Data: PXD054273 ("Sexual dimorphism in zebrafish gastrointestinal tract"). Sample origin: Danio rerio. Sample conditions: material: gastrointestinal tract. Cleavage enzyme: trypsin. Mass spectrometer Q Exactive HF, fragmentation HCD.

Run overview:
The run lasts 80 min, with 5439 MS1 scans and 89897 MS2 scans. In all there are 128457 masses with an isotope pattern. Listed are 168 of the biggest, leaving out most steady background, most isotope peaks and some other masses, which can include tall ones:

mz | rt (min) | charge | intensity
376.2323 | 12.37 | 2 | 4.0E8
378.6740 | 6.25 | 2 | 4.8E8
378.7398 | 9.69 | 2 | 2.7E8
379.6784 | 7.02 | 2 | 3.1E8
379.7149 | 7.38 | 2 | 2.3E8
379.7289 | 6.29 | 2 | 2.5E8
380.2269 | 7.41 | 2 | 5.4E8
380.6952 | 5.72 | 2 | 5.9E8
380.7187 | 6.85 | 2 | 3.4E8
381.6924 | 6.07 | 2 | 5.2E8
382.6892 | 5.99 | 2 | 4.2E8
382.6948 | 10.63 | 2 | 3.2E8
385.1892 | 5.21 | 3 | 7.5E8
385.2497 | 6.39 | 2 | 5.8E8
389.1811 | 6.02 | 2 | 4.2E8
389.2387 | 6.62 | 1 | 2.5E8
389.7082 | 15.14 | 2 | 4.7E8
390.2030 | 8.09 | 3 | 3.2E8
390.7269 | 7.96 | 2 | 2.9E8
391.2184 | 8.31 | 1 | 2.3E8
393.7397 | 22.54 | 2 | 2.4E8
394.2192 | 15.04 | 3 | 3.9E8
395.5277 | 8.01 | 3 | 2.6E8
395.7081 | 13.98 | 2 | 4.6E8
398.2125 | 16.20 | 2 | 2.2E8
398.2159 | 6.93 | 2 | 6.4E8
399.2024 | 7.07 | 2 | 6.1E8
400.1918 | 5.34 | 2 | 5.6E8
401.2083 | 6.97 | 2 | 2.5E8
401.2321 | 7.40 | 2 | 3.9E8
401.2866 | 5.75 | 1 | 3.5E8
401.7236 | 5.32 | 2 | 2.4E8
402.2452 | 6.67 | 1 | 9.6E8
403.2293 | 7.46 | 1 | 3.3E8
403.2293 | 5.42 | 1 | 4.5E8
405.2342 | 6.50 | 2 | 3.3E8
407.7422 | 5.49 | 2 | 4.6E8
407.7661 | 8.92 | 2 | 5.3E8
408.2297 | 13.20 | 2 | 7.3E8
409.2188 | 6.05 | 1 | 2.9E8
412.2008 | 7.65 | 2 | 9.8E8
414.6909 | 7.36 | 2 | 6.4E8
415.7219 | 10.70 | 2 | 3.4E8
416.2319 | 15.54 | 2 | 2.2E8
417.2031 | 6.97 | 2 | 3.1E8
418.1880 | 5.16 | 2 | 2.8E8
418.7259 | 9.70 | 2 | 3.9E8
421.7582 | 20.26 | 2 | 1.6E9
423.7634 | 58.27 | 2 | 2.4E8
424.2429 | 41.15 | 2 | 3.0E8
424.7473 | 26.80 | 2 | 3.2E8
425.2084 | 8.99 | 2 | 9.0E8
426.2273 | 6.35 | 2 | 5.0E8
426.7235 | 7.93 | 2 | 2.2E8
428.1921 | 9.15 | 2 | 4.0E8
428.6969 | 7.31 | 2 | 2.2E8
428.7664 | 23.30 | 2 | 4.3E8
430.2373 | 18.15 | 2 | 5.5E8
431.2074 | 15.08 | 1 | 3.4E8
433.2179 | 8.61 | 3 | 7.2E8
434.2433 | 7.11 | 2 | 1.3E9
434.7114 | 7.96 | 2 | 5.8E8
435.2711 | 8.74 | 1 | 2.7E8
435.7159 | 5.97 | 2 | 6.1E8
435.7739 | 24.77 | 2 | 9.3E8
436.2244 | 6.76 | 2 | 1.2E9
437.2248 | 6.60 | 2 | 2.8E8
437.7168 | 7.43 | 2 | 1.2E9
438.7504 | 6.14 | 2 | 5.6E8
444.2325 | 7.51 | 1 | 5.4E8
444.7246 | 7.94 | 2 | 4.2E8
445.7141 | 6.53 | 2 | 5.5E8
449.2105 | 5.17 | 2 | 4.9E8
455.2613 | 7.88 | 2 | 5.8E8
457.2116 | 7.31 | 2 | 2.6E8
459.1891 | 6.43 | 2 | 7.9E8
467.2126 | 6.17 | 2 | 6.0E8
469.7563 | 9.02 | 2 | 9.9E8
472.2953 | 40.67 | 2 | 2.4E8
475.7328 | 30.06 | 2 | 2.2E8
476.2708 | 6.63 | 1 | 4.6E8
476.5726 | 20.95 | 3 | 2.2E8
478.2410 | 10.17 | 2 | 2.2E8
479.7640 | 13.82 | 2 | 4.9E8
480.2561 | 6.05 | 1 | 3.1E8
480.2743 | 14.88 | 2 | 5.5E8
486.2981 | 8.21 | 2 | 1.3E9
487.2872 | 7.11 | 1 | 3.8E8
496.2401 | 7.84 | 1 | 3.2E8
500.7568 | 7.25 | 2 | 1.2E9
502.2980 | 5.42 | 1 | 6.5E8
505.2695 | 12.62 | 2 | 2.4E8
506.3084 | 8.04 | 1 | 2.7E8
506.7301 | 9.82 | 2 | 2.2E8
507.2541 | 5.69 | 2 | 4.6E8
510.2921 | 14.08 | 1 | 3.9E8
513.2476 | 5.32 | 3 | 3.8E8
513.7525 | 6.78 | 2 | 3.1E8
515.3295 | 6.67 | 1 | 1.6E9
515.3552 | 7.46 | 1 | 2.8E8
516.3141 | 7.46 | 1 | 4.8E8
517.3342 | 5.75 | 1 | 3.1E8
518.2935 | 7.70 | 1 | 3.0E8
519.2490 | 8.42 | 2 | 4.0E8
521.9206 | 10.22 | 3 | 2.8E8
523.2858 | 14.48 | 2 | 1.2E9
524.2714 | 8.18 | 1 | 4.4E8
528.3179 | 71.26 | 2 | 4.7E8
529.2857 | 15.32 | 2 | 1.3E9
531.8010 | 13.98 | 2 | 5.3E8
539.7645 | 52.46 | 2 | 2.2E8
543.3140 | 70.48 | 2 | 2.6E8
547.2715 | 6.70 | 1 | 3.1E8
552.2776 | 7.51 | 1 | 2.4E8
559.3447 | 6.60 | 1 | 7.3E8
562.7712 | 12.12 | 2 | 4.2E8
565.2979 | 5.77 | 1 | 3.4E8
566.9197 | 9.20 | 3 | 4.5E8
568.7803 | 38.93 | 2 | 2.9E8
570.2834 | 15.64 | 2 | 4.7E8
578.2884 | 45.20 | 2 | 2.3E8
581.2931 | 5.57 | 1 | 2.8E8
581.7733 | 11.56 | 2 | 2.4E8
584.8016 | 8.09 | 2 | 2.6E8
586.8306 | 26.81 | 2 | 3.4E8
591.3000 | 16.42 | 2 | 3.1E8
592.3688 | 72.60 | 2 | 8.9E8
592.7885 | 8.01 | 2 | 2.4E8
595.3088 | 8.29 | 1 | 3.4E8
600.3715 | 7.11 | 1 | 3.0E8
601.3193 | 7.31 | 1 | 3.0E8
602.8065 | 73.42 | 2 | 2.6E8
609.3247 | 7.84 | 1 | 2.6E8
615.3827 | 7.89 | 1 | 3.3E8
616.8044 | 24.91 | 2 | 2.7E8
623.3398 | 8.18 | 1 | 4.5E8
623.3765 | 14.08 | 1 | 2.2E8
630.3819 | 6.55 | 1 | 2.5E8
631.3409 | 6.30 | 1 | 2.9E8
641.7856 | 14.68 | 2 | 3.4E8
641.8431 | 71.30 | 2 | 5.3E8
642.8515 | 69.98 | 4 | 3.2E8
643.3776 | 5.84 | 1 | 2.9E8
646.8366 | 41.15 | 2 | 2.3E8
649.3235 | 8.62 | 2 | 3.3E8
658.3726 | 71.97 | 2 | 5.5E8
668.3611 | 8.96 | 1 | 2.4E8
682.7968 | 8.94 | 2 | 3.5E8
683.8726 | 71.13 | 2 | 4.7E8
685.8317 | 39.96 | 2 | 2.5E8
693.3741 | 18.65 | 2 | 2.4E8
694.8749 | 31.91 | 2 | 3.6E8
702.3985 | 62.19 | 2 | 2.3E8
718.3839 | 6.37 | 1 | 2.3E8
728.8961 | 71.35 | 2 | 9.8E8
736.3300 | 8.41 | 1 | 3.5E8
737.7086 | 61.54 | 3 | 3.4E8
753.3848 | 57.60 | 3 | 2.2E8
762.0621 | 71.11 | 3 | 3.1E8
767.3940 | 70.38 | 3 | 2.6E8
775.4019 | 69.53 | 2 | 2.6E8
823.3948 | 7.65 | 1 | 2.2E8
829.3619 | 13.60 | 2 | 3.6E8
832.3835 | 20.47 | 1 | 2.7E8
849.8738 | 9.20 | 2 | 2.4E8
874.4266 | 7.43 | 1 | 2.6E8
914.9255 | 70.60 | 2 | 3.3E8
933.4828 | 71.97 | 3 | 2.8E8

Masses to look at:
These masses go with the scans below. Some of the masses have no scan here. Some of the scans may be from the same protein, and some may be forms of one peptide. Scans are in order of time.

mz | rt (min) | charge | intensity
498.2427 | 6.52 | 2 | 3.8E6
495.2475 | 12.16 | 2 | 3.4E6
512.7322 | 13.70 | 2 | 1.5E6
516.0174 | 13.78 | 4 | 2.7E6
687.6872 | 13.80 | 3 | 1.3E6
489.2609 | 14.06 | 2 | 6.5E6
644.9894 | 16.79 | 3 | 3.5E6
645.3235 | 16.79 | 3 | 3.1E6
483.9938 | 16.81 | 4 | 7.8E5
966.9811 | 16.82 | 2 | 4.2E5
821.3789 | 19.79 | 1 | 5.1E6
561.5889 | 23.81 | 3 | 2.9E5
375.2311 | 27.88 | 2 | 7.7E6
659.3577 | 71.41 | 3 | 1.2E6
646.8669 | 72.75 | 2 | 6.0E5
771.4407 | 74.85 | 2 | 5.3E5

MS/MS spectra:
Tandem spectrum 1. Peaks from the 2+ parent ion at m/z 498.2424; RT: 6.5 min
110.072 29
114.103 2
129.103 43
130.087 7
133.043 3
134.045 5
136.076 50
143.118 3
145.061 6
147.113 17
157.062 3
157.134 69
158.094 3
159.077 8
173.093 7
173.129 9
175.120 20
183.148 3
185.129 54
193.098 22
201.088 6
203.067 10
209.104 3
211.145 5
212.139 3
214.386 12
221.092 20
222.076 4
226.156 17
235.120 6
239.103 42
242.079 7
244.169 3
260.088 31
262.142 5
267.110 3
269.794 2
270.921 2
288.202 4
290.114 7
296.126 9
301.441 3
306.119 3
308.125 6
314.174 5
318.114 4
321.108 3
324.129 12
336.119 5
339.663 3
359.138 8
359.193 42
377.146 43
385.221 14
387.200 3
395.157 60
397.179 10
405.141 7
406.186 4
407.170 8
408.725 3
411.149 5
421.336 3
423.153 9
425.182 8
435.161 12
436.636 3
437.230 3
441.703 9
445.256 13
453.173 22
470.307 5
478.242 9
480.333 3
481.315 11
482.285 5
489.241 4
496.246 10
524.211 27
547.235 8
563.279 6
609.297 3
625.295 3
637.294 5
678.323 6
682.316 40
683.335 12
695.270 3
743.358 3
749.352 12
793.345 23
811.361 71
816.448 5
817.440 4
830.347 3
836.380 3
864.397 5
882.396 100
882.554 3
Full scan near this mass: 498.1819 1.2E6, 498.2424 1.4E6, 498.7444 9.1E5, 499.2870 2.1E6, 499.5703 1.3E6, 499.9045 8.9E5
Fragment ions: y(1) +D 134.045, y(2) +K 262.142, y(3) +P 359.193, y(5) +EH 625.295, y(6) +G 682.316, y(7) +E 811.361, y(7)++ 406.186, y(8) +A 882.396, y(8)++ 441.703, b(2) +IA 185.129, b(3) +E 314.174, b(6) +GEH 637.294, y(4)-H2O 478.242, y(7)-H2O 793.345, y(7)-H2O++ 397.179, a(2) 157.134, a(6) 609.297, p-H2O++ 489.241, int GEH-H2O 306.119, int GEH 324.129, int EGEH 453.173, Imm-H 110.072
Potential peptides:
* IAEGEHPKD: 99%

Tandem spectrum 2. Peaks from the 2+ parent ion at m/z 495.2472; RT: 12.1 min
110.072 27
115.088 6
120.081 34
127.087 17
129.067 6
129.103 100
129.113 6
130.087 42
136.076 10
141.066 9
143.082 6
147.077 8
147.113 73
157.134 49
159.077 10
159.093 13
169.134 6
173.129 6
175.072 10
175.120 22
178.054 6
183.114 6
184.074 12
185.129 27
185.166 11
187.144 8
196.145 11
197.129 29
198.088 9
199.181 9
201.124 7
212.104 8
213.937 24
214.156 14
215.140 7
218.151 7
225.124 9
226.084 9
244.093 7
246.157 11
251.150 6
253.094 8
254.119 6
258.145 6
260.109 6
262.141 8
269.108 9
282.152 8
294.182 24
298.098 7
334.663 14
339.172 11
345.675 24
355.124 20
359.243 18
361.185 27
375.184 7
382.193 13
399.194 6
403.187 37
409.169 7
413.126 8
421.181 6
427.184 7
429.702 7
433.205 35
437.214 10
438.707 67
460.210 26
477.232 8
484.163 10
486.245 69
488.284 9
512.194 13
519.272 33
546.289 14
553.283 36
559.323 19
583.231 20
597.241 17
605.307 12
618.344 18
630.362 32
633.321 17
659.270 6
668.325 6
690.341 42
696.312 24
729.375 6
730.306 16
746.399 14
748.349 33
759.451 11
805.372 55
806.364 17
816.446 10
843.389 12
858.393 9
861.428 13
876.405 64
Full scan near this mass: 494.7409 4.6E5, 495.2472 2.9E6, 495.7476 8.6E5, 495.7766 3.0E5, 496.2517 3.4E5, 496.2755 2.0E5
Fragment ions: y(1) +K 147.113, y(2) +F 294.182, y(4) +C(+57.02)V 553.283, y(5) +H 690.341, y(5)++ 345.675, y(6) +D 805.372, y(6)++ 403.187, y(7) +A 876.405, y(7)++ 438.707, b(2) +IA 185.129, b(4) +DH 437.214, b(5) +C(+57.02) 597.241, b(6) +V 696.312, b(7) +F 843.389, y(1)-H2O 129.103, y(1)-NH3 130.087, y(7)-H2O 858.393, y(7)-H2O++ 429.702, a(2) 157.134, a(6) 668.325, p-H2O++ 486.245, int DH 253.094, int C(+57.02)V 260.109, int HC(+57.02) 298.098, int DHC(+57.02) 413.126, int ADHC(+57.02) 484.163, int DHC(+57.02)V 512.194, Imm-H 110.072, Imm-F 120.081
Potential peptides:
* IADHC(+57.02)VFK: 99%

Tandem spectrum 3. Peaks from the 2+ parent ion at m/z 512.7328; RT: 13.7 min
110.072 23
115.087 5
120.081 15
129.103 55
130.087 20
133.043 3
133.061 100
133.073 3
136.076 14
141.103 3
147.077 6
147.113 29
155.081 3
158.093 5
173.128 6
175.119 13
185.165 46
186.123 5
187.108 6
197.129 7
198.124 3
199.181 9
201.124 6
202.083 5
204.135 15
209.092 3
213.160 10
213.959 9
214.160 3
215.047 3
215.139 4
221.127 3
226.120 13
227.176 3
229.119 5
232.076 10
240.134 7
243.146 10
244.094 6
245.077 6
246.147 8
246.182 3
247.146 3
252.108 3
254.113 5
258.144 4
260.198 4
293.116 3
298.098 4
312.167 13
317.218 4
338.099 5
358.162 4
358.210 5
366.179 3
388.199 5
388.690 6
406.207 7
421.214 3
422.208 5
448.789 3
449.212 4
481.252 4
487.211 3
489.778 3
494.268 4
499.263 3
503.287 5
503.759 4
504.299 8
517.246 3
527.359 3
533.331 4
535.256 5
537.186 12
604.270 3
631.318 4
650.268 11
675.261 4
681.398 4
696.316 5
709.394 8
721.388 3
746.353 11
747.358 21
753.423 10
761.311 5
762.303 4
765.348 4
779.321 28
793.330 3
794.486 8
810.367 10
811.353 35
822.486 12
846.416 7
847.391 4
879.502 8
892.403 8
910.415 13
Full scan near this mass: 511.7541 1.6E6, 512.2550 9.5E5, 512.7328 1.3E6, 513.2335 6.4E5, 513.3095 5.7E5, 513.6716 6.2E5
Fragment ions: y(1) +N 133.061, y(2) +I 246.147, y(7) 910.415, b(2) +NK 243.146, b(3) +Y 406.207, b(4) +E 535.256, b(5) +D 650.268, b(6) +E 779.321, b(7) +I 892.403, y(2)-NH3 229.119, y(3)-NH3 358.162, b(2)-NH3 226.120, b(3)-H2O 388.199, b(4)-H2O 517.246, b(6)-H2O 761.311, b(6)-NH3 762.303, int YEDE 537.186, Imm-Y 136.076
Potential peptides:
* NKYEDEIN: 99%

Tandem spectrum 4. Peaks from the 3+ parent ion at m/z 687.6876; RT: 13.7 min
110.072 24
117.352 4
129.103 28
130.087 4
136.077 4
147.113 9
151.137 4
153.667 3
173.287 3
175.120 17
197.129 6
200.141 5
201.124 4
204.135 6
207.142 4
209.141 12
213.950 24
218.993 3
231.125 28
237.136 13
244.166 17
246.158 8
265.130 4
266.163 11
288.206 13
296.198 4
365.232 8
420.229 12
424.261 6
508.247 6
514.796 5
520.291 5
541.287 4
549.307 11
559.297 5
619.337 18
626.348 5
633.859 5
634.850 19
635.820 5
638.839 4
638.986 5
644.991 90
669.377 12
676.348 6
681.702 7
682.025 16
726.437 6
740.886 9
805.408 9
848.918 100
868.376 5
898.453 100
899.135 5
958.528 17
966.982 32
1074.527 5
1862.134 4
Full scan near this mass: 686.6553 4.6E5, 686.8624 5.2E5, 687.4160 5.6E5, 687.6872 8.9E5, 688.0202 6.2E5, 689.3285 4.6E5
Fragment ions: y(1) +R 175.120, y(2) +I 288.206, y(7) 726.437, y(10)++ +PEE 541.287, y(11)++ +R 619.337, y(13)++ +QD 740.886, y(14)++ +E 805.408, y(15)++ +S 848.918, y(16)++ +V 898.453, y(17)++ +H 966.982, y(17)+++ 644.991, b(2) +KH 266.163, b(3) +V 365.232, p-NH3+++ 682.025, int HV-CO 209.141, int HV 237.136, Imm-H 110.072
Potential peptides:
* KHVSEQDRPEEGLGPNIR: 99%

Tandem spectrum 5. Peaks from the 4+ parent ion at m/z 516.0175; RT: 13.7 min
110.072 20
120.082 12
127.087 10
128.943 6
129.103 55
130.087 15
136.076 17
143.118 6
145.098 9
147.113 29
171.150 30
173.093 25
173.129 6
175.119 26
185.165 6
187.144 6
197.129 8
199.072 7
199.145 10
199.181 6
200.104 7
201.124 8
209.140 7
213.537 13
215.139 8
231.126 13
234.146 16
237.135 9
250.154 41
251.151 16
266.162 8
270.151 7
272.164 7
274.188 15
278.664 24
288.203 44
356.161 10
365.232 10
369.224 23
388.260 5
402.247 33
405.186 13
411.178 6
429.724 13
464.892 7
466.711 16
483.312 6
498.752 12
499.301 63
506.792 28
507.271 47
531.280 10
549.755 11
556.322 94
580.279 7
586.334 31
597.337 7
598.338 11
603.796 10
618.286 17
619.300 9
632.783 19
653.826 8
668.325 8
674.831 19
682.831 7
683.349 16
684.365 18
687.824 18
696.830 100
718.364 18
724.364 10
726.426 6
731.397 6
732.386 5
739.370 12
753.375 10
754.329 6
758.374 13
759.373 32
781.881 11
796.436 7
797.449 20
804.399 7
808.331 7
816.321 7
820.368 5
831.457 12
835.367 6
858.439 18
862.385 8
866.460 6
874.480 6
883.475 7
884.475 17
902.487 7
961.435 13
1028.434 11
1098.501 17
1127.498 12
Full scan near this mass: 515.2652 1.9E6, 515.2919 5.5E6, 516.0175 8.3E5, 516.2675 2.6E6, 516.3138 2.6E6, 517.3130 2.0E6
Same neutral mass as scan 4, at another charge and at about the same time. Shared peaks include scan 4's b(2), b(3), y(1), y(2) and y(7).
Fragment ions: y(1) +R 175.119, y(2) +I 288.203, y(3) +N 402.247, y(4) +P 499.301, y(4)++ 250.154, y(5) +G 556.322, y(5)++ 278.664, y(7) +GL 726.426, b(2) +KH 266.162, b(3) +V 365.232, b(10)++ 603.796, b(11)++ +E 668.325, b(12)++ +G 696.830, b(12)+++ 464.892, b(13)++ +L 753.375, b(14)++ +G 781.881, y(5)-NH3++ 270.151, b(12)-H2O++ 687.824, Imm-H 110.072
Potential peptides:
* KHVSEQDRPEEGLGPNIR: 99%

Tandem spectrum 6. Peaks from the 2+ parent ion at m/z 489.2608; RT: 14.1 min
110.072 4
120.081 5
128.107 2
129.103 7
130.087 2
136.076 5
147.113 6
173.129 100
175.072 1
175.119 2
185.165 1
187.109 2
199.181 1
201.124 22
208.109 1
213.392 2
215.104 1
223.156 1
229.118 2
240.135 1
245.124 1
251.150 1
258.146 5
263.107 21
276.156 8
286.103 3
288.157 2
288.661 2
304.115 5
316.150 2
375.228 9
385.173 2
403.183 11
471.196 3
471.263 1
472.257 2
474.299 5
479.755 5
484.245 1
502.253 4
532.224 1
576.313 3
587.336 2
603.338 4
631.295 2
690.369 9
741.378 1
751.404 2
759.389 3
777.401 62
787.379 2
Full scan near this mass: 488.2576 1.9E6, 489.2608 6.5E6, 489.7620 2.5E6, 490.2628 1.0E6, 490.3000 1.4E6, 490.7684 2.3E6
Fragment ions: y(1) +K 147.113, y(2) +E 276.156, y(3) +V 375.228, y(4) +V 474.299, y(5) +E 603.338, y(6) +S 690.369, y(7) +S 777.401, b(2) +SL 201.124, b(3) +S 288.157, y(1)-H2O 129.103, y(1)-NH3 130.087, y(2)-H2O 258.146, y(7)-H2O 759.389, a(2) 173.129, int SS 175.072, int EV 229.118, int SSE-H2O 286.103, int SSE 304.115, int SEV 316.150, int SSEV 403.183
Potential peptides:
* SLSSEVVEK: 99%

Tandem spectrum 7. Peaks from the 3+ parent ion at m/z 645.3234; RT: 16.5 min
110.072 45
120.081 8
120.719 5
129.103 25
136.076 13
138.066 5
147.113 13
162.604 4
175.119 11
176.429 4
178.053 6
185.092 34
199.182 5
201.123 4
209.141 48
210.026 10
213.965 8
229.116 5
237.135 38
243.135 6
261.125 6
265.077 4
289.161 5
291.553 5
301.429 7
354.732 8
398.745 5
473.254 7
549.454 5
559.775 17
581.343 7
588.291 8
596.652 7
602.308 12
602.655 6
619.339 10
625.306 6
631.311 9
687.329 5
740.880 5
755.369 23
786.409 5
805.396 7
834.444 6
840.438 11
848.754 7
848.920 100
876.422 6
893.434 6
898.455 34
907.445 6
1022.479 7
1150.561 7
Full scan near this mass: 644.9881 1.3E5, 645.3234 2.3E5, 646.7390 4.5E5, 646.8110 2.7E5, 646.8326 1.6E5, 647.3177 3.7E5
Fragment ions: y(1) +R 175.119, y(11)++ 619.339, y(13)++ +QD 740.880, y(14)++ +E 805.396, y(15)++ +S 848.920, y(16)++ +V 898.455, b(2) +HV 237.135, a(2) 209.141, Imm-H 110.072
Potential peptides:
* HVSEQDRPEEGLGPNIR isolated at M+1: 90%

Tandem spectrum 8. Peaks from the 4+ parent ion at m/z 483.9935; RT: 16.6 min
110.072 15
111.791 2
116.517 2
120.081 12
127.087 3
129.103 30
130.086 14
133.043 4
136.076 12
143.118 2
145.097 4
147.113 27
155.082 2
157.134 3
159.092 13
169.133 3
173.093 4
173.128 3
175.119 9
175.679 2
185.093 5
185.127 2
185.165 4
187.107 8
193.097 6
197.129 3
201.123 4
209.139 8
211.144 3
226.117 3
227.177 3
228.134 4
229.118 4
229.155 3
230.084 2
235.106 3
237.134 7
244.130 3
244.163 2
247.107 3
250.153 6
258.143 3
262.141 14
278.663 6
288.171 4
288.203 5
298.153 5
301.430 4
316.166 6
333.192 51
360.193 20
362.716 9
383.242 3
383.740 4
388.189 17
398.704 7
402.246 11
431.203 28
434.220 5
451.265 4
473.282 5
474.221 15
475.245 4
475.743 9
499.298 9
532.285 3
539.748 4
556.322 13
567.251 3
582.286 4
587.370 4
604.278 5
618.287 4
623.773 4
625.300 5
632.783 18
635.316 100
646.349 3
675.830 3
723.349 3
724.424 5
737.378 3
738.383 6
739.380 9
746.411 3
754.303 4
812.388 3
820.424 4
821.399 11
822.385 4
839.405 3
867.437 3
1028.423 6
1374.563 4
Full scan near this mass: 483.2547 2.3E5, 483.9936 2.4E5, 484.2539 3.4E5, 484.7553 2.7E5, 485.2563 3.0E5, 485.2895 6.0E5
Relative to scan 5, the neutral mass is about 128.10 Da lighter. The peaks in common include scan 5's y(1), y(2), y(3), y(4), y(4)++, y(5) and y(5)++. Shifted by that mass, divided by the ion's charge: scan 5's b(3) to 237.134 (b(2) here), b(10)++ to 539.748 (b(9)++ here), b(11)++ to 604.278 (b(10)++ here), b(12)++ to 632.783 (b(11)++ here).
Fragment ions: y(1) +R 175.119, y(2) +I 288.203, y(3) +N 402.246, y(4) +P 499.298, y(4)++ 250.153, y(5) +G 556.322, y(5)++ 278.663, b(2) +HV 237.134, b(9)++ 539.748, b(10)++ +E 604.278, b(11)++ +G 632.783, y(10)-H2O++ 532.285, b(11)-H2O++ 623.773, a(2) 209.139, Imm-H 110.072
Potential peptides:
* HVSEQDRPEEGLGPNIR: 99%

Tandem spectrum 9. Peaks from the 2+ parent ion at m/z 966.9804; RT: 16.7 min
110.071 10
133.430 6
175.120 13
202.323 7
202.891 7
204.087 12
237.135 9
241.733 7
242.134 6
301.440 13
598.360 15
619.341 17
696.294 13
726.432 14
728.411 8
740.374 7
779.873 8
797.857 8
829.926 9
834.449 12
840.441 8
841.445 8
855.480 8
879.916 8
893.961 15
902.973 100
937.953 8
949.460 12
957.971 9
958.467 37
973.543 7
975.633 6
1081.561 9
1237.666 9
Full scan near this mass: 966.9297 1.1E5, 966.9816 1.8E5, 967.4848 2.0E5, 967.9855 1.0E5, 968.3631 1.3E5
Against scan 5, this peptide measures about 128.09 Da lighter. Shared peaks include that scan's y(1) and y(7). Shifted by that mass: scan 5's b(3) to 237.135 (b(2) here).
Fragment ions: y(1) +R 175.120, y(7) 726.432, y(8) +E 855.480, y(10) +PE 1081.561, y(11) +R 1237.666, y(11)++ 619.341, b(2) +HV 237.135, b(6) 696.294, b(8) +RP 949.460, b(16)++ 879.916, p-H2O++ 957.971, p-NH3++ 958.467, Imm-H 110.071
Potential peptides:
* HVSEQDRPEEGLGPNIR: 90%

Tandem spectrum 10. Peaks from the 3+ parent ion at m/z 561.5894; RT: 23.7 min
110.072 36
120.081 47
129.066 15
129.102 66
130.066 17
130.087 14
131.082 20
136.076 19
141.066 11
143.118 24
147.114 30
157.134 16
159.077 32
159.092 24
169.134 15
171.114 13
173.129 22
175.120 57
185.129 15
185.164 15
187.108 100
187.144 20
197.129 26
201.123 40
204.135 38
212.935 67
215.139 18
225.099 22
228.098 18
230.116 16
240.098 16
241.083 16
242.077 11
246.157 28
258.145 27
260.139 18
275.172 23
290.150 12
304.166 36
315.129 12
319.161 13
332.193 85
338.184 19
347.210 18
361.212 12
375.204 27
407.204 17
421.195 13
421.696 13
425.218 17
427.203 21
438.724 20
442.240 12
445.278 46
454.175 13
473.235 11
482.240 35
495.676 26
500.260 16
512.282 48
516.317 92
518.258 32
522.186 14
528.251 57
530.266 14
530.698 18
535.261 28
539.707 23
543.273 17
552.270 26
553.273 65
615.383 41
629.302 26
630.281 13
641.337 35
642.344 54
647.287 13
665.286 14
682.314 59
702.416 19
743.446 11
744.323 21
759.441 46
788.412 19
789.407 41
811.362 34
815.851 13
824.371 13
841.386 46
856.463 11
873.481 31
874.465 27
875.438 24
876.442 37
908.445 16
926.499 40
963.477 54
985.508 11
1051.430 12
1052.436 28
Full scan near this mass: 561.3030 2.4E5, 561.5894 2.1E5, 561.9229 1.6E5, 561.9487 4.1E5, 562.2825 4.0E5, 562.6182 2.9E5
Fragment ions: y(1) +R 175.120, y(4) +TSH 500.260, y(5) +E 629.302, y(6) +D 744.323, y(7) +P 841.386, y(7)++ 421.195, b(2)-NH3 240.098, b(7)-H2O 824.371, Imm-H 110.072, Imm-W 159.092, y(7)++ M+1 421.696
Potential peptides:
* QQLN(+0.98)GWNPDETSHR: 30%
* QQ(+0.98)LNGWNPDETSHR: 25%
* Q(+0.98)QLNGWNPDETSHR: 10%

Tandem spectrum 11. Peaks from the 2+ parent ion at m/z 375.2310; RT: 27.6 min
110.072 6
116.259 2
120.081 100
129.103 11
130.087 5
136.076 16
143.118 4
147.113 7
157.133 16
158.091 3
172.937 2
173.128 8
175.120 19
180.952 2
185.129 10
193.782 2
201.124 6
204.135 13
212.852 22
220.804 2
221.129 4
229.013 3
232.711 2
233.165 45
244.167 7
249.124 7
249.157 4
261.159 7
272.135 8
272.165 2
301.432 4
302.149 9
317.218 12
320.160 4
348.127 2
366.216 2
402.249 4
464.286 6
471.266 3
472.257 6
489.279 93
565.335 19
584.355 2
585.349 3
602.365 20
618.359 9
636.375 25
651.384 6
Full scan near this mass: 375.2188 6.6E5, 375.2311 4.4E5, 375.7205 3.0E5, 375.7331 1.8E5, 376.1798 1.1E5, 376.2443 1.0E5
Fragment ions: y(1) +K 147.113, y(2) +G 204.135, y(3) +L 317.218, y(4) +F 464.286, y(5) +T 565.335, y(6) +A 636.375, b(2) +IA 185.129, y(1)-H2O 129.103, y(1)-NH3 130.087, y(6)-H2O 618.359, b(6)-H2O 585.349, a(2) 157.133, int ATF-H2O 302.149, int ATF 320.160, Imm-F 120.081
Potential peptides:
* IATFLGK: 70%
* IATFGLK: 20%

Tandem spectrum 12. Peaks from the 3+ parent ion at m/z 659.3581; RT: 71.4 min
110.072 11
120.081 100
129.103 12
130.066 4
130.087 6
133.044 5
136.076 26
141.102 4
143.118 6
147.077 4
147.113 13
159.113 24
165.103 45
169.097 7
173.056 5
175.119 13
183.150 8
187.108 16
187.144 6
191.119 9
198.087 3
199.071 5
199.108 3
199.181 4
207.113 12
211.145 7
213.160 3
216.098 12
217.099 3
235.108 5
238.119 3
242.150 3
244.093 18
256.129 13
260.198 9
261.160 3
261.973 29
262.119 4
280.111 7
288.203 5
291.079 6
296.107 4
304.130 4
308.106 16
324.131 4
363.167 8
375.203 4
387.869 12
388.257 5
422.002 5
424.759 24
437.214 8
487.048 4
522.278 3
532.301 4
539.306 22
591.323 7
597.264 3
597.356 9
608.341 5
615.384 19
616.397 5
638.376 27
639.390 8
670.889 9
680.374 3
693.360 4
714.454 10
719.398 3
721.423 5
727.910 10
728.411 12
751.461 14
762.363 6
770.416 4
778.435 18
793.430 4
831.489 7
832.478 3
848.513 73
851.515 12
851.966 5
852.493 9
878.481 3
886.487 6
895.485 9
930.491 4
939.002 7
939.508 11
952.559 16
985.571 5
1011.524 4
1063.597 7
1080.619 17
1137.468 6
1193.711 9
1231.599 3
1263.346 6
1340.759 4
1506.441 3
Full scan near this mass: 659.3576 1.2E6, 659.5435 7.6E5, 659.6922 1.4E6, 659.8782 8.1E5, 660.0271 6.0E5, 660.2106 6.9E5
Fragment ions: y(1) +K 147.113, y(2) +L 260.198, y(3) +Q 388.257, y(6) +GGI 615.384, y(7) +V 714.454, y(8) +H 851.515, y(9) +T 952.559, y(10) +Q 1080.619, y(11) +I 1193.711, y(11)++ 597.356, y(12)++ +F 670.889, y(13)++ +N 727.910, y(14)++ +T 778.435, y(15)++ +F 851.966, y(16)++ +S 895.485, y(17)++ +S 939.002, b(2) +VS 187.108, y(1)-H2O 129.103, y(1)-NH3 130.087, y(10)-NH3 1063.597, y(10)-NH3++ 532.301, y(13)-NH3++ 719.398, y(16)-H2O++ 886.487, y(17)-NH3++ 930.491, b(2)-H2O 169.097, b(3)-H2O 256.129, a(2) 159.113, int FTN 363.167, int NFI 375.203, Imm-H 110.072, Imm-F 120.081, y(13)++ M+1 728.411, y(17)++ M+1 939.508
Potential peptides:
* VSSFTNFIQTHVGGIQLK: 99%

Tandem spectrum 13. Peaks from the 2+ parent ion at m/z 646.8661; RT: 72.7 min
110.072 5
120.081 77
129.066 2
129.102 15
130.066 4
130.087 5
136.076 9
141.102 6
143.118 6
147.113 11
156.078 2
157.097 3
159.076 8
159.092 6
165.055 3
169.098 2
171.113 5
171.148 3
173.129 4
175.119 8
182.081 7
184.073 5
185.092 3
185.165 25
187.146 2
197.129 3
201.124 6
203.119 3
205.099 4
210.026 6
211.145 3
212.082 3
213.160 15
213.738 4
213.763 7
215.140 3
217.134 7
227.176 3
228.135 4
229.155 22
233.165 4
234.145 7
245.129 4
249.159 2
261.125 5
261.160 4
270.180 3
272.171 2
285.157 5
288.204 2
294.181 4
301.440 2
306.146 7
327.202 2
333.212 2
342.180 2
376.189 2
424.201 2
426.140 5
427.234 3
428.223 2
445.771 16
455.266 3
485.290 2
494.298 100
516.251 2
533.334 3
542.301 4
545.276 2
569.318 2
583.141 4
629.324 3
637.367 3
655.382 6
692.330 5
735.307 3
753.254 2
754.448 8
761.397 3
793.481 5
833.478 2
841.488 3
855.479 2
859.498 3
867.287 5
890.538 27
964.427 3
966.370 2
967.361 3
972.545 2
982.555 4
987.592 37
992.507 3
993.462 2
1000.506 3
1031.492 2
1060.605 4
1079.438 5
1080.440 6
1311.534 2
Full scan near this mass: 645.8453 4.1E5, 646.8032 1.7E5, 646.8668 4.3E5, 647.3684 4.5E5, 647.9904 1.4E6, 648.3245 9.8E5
Fragment ions: y(1) +K 147.113, y(2) +S 234.145, y(3) +V 333.212, y(5) +SI 533.334, y(7) +FL 793.481, y(8) +P 890.538, y(8)++ 445.771, y(9) +P 987.592, y(9)++ 494.298, b(2) +TG 159.076, b(3) +F 306.146, y(1)-H2O 129.102, y(1)-NH3 130.087, y(9)-H2O++ 485.290, int LS-CO 173.129, int IV-CO 185.165, int LS 201.124, int GF 205.099, int IV 213.160, int FP-CO 217.134, int FL-CO 233.165, int FP 245.129, int FL 261.160, int FPP 342.180, int PPFL 455.266, int PPFLS 542.301, int PPFLSI 655.382, Imm-F 120.081
Potential peptides:
* TGFPPFLSIVSK: 99%

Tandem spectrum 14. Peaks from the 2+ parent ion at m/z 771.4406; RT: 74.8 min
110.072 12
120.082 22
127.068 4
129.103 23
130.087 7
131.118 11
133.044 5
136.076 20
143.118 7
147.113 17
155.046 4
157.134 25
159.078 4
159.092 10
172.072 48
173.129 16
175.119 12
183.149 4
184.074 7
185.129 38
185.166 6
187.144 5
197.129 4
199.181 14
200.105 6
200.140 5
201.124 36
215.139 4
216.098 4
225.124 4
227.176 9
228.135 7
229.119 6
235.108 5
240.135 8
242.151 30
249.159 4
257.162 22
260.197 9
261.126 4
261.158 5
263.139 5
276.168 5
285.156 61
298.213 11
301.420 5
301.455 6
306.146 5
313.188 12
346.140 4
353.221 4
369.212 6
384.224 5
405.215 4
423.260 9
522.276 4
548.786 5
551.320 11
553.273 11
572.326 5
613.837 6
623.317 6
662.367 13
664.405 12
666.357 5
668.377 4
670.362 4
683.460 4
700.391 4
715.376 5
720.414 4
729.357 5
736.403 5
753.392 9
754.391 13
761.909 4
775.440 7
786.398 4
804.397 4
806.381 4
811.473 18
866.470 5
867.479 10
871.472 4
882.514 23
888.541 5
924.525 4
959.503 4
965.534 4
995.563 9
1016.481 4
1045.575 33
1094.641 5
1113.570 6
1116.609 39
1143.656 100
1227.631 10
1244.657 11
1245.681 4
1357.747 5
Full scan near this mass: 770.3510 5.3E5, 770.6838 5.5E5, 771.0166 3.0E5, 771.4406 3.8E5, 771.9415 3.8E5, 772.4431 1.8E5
Fragment ions: y(1) +K 147.113, y(2) +L 260.197, y(3) +Y 423.260, y(4) +Q 551.320, y(5) +L 664.405, y(6) +F 811.473, y(7) +A 882.514, y(8) +Y 1045.575, y(9) +A 1116.609, y(11) +LQ 1357.747, b(2) +AL 185.129, b(3) +L 298.213, y(1)-H2O 129.103, y(1)-NH3 130.087, a(2) 157.134, int AYA 306.146, int LQA 313.188, int LQY 405.215, Imm-F 120.082, Imm-Y 136.076
Potential peptides:
* ALLQAYAFLQYLK: 99%

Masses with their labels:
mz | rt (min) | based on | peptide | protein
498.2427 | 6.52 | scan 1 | IAEGEHPKD | stt3b
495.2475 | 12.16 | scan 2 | IADHC(+57.02)VFK | sult2st2
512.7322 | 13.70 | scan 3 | NKYEDEIN | KRT1 of Homo sapiens (or a close relative), a contaminant
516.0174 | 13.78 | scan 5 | KHVSEQDRPEEGLGPNIR | stt3b
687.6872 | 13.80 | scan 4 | KHVSEQDRPEEGLGPNIR | stt3b
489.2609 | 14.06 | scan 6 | SLSSEVVEK | sult2st2
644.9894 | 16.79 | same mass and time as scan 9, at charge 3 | HVSEQDRPEEGLGPNIR | stt3b
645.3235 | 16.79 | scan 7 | HVSEQDRPEEGLGPNIR isolated at M+1 | stt3b
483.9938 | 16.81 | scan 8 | HVSEQDRPEEGLGPNIR | stt3b
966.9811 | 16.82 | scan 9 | HVSEQDRPEEGLGPNIR | stt3b
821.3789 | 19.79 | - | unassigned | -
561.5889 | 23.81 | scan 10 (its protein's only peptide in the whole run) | QQLN(+0.98)GWNPDETSHR (only a guess) | fd15b06, if the peptide is right (rests on one peptide)
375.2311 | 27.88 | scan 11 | IATFLGK (uncertain) | sult2st2, if the peptide is right
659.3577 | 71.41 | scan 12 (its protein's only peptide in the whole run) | VSSFTNFIQTHVGGIQLK | fd15b06 (rests on one peptide)
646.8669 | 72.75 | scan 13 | TGFPPFLSIVSK | gemin2
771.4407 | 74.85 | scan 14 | ALLQAYAFLQYLK | stt3b

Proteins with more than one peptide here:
- Scans 1, 4, 5, 7, 8, 9 and 14: 4 peptides of Dolichyl-diphosphooligosaccharide--protein glycosyltransferase subunit STT3B (stt3b, E7EZE2). These scans cover residues 310-322, 500-517 and 662-670 of its 805 residues.
- Scans 2 and 6: 2 peptides of Sulfotransferase (sult2st2, A0EXC5). These scans cover residues 207-223 of its 287 residues. Scan 11 may belong here too.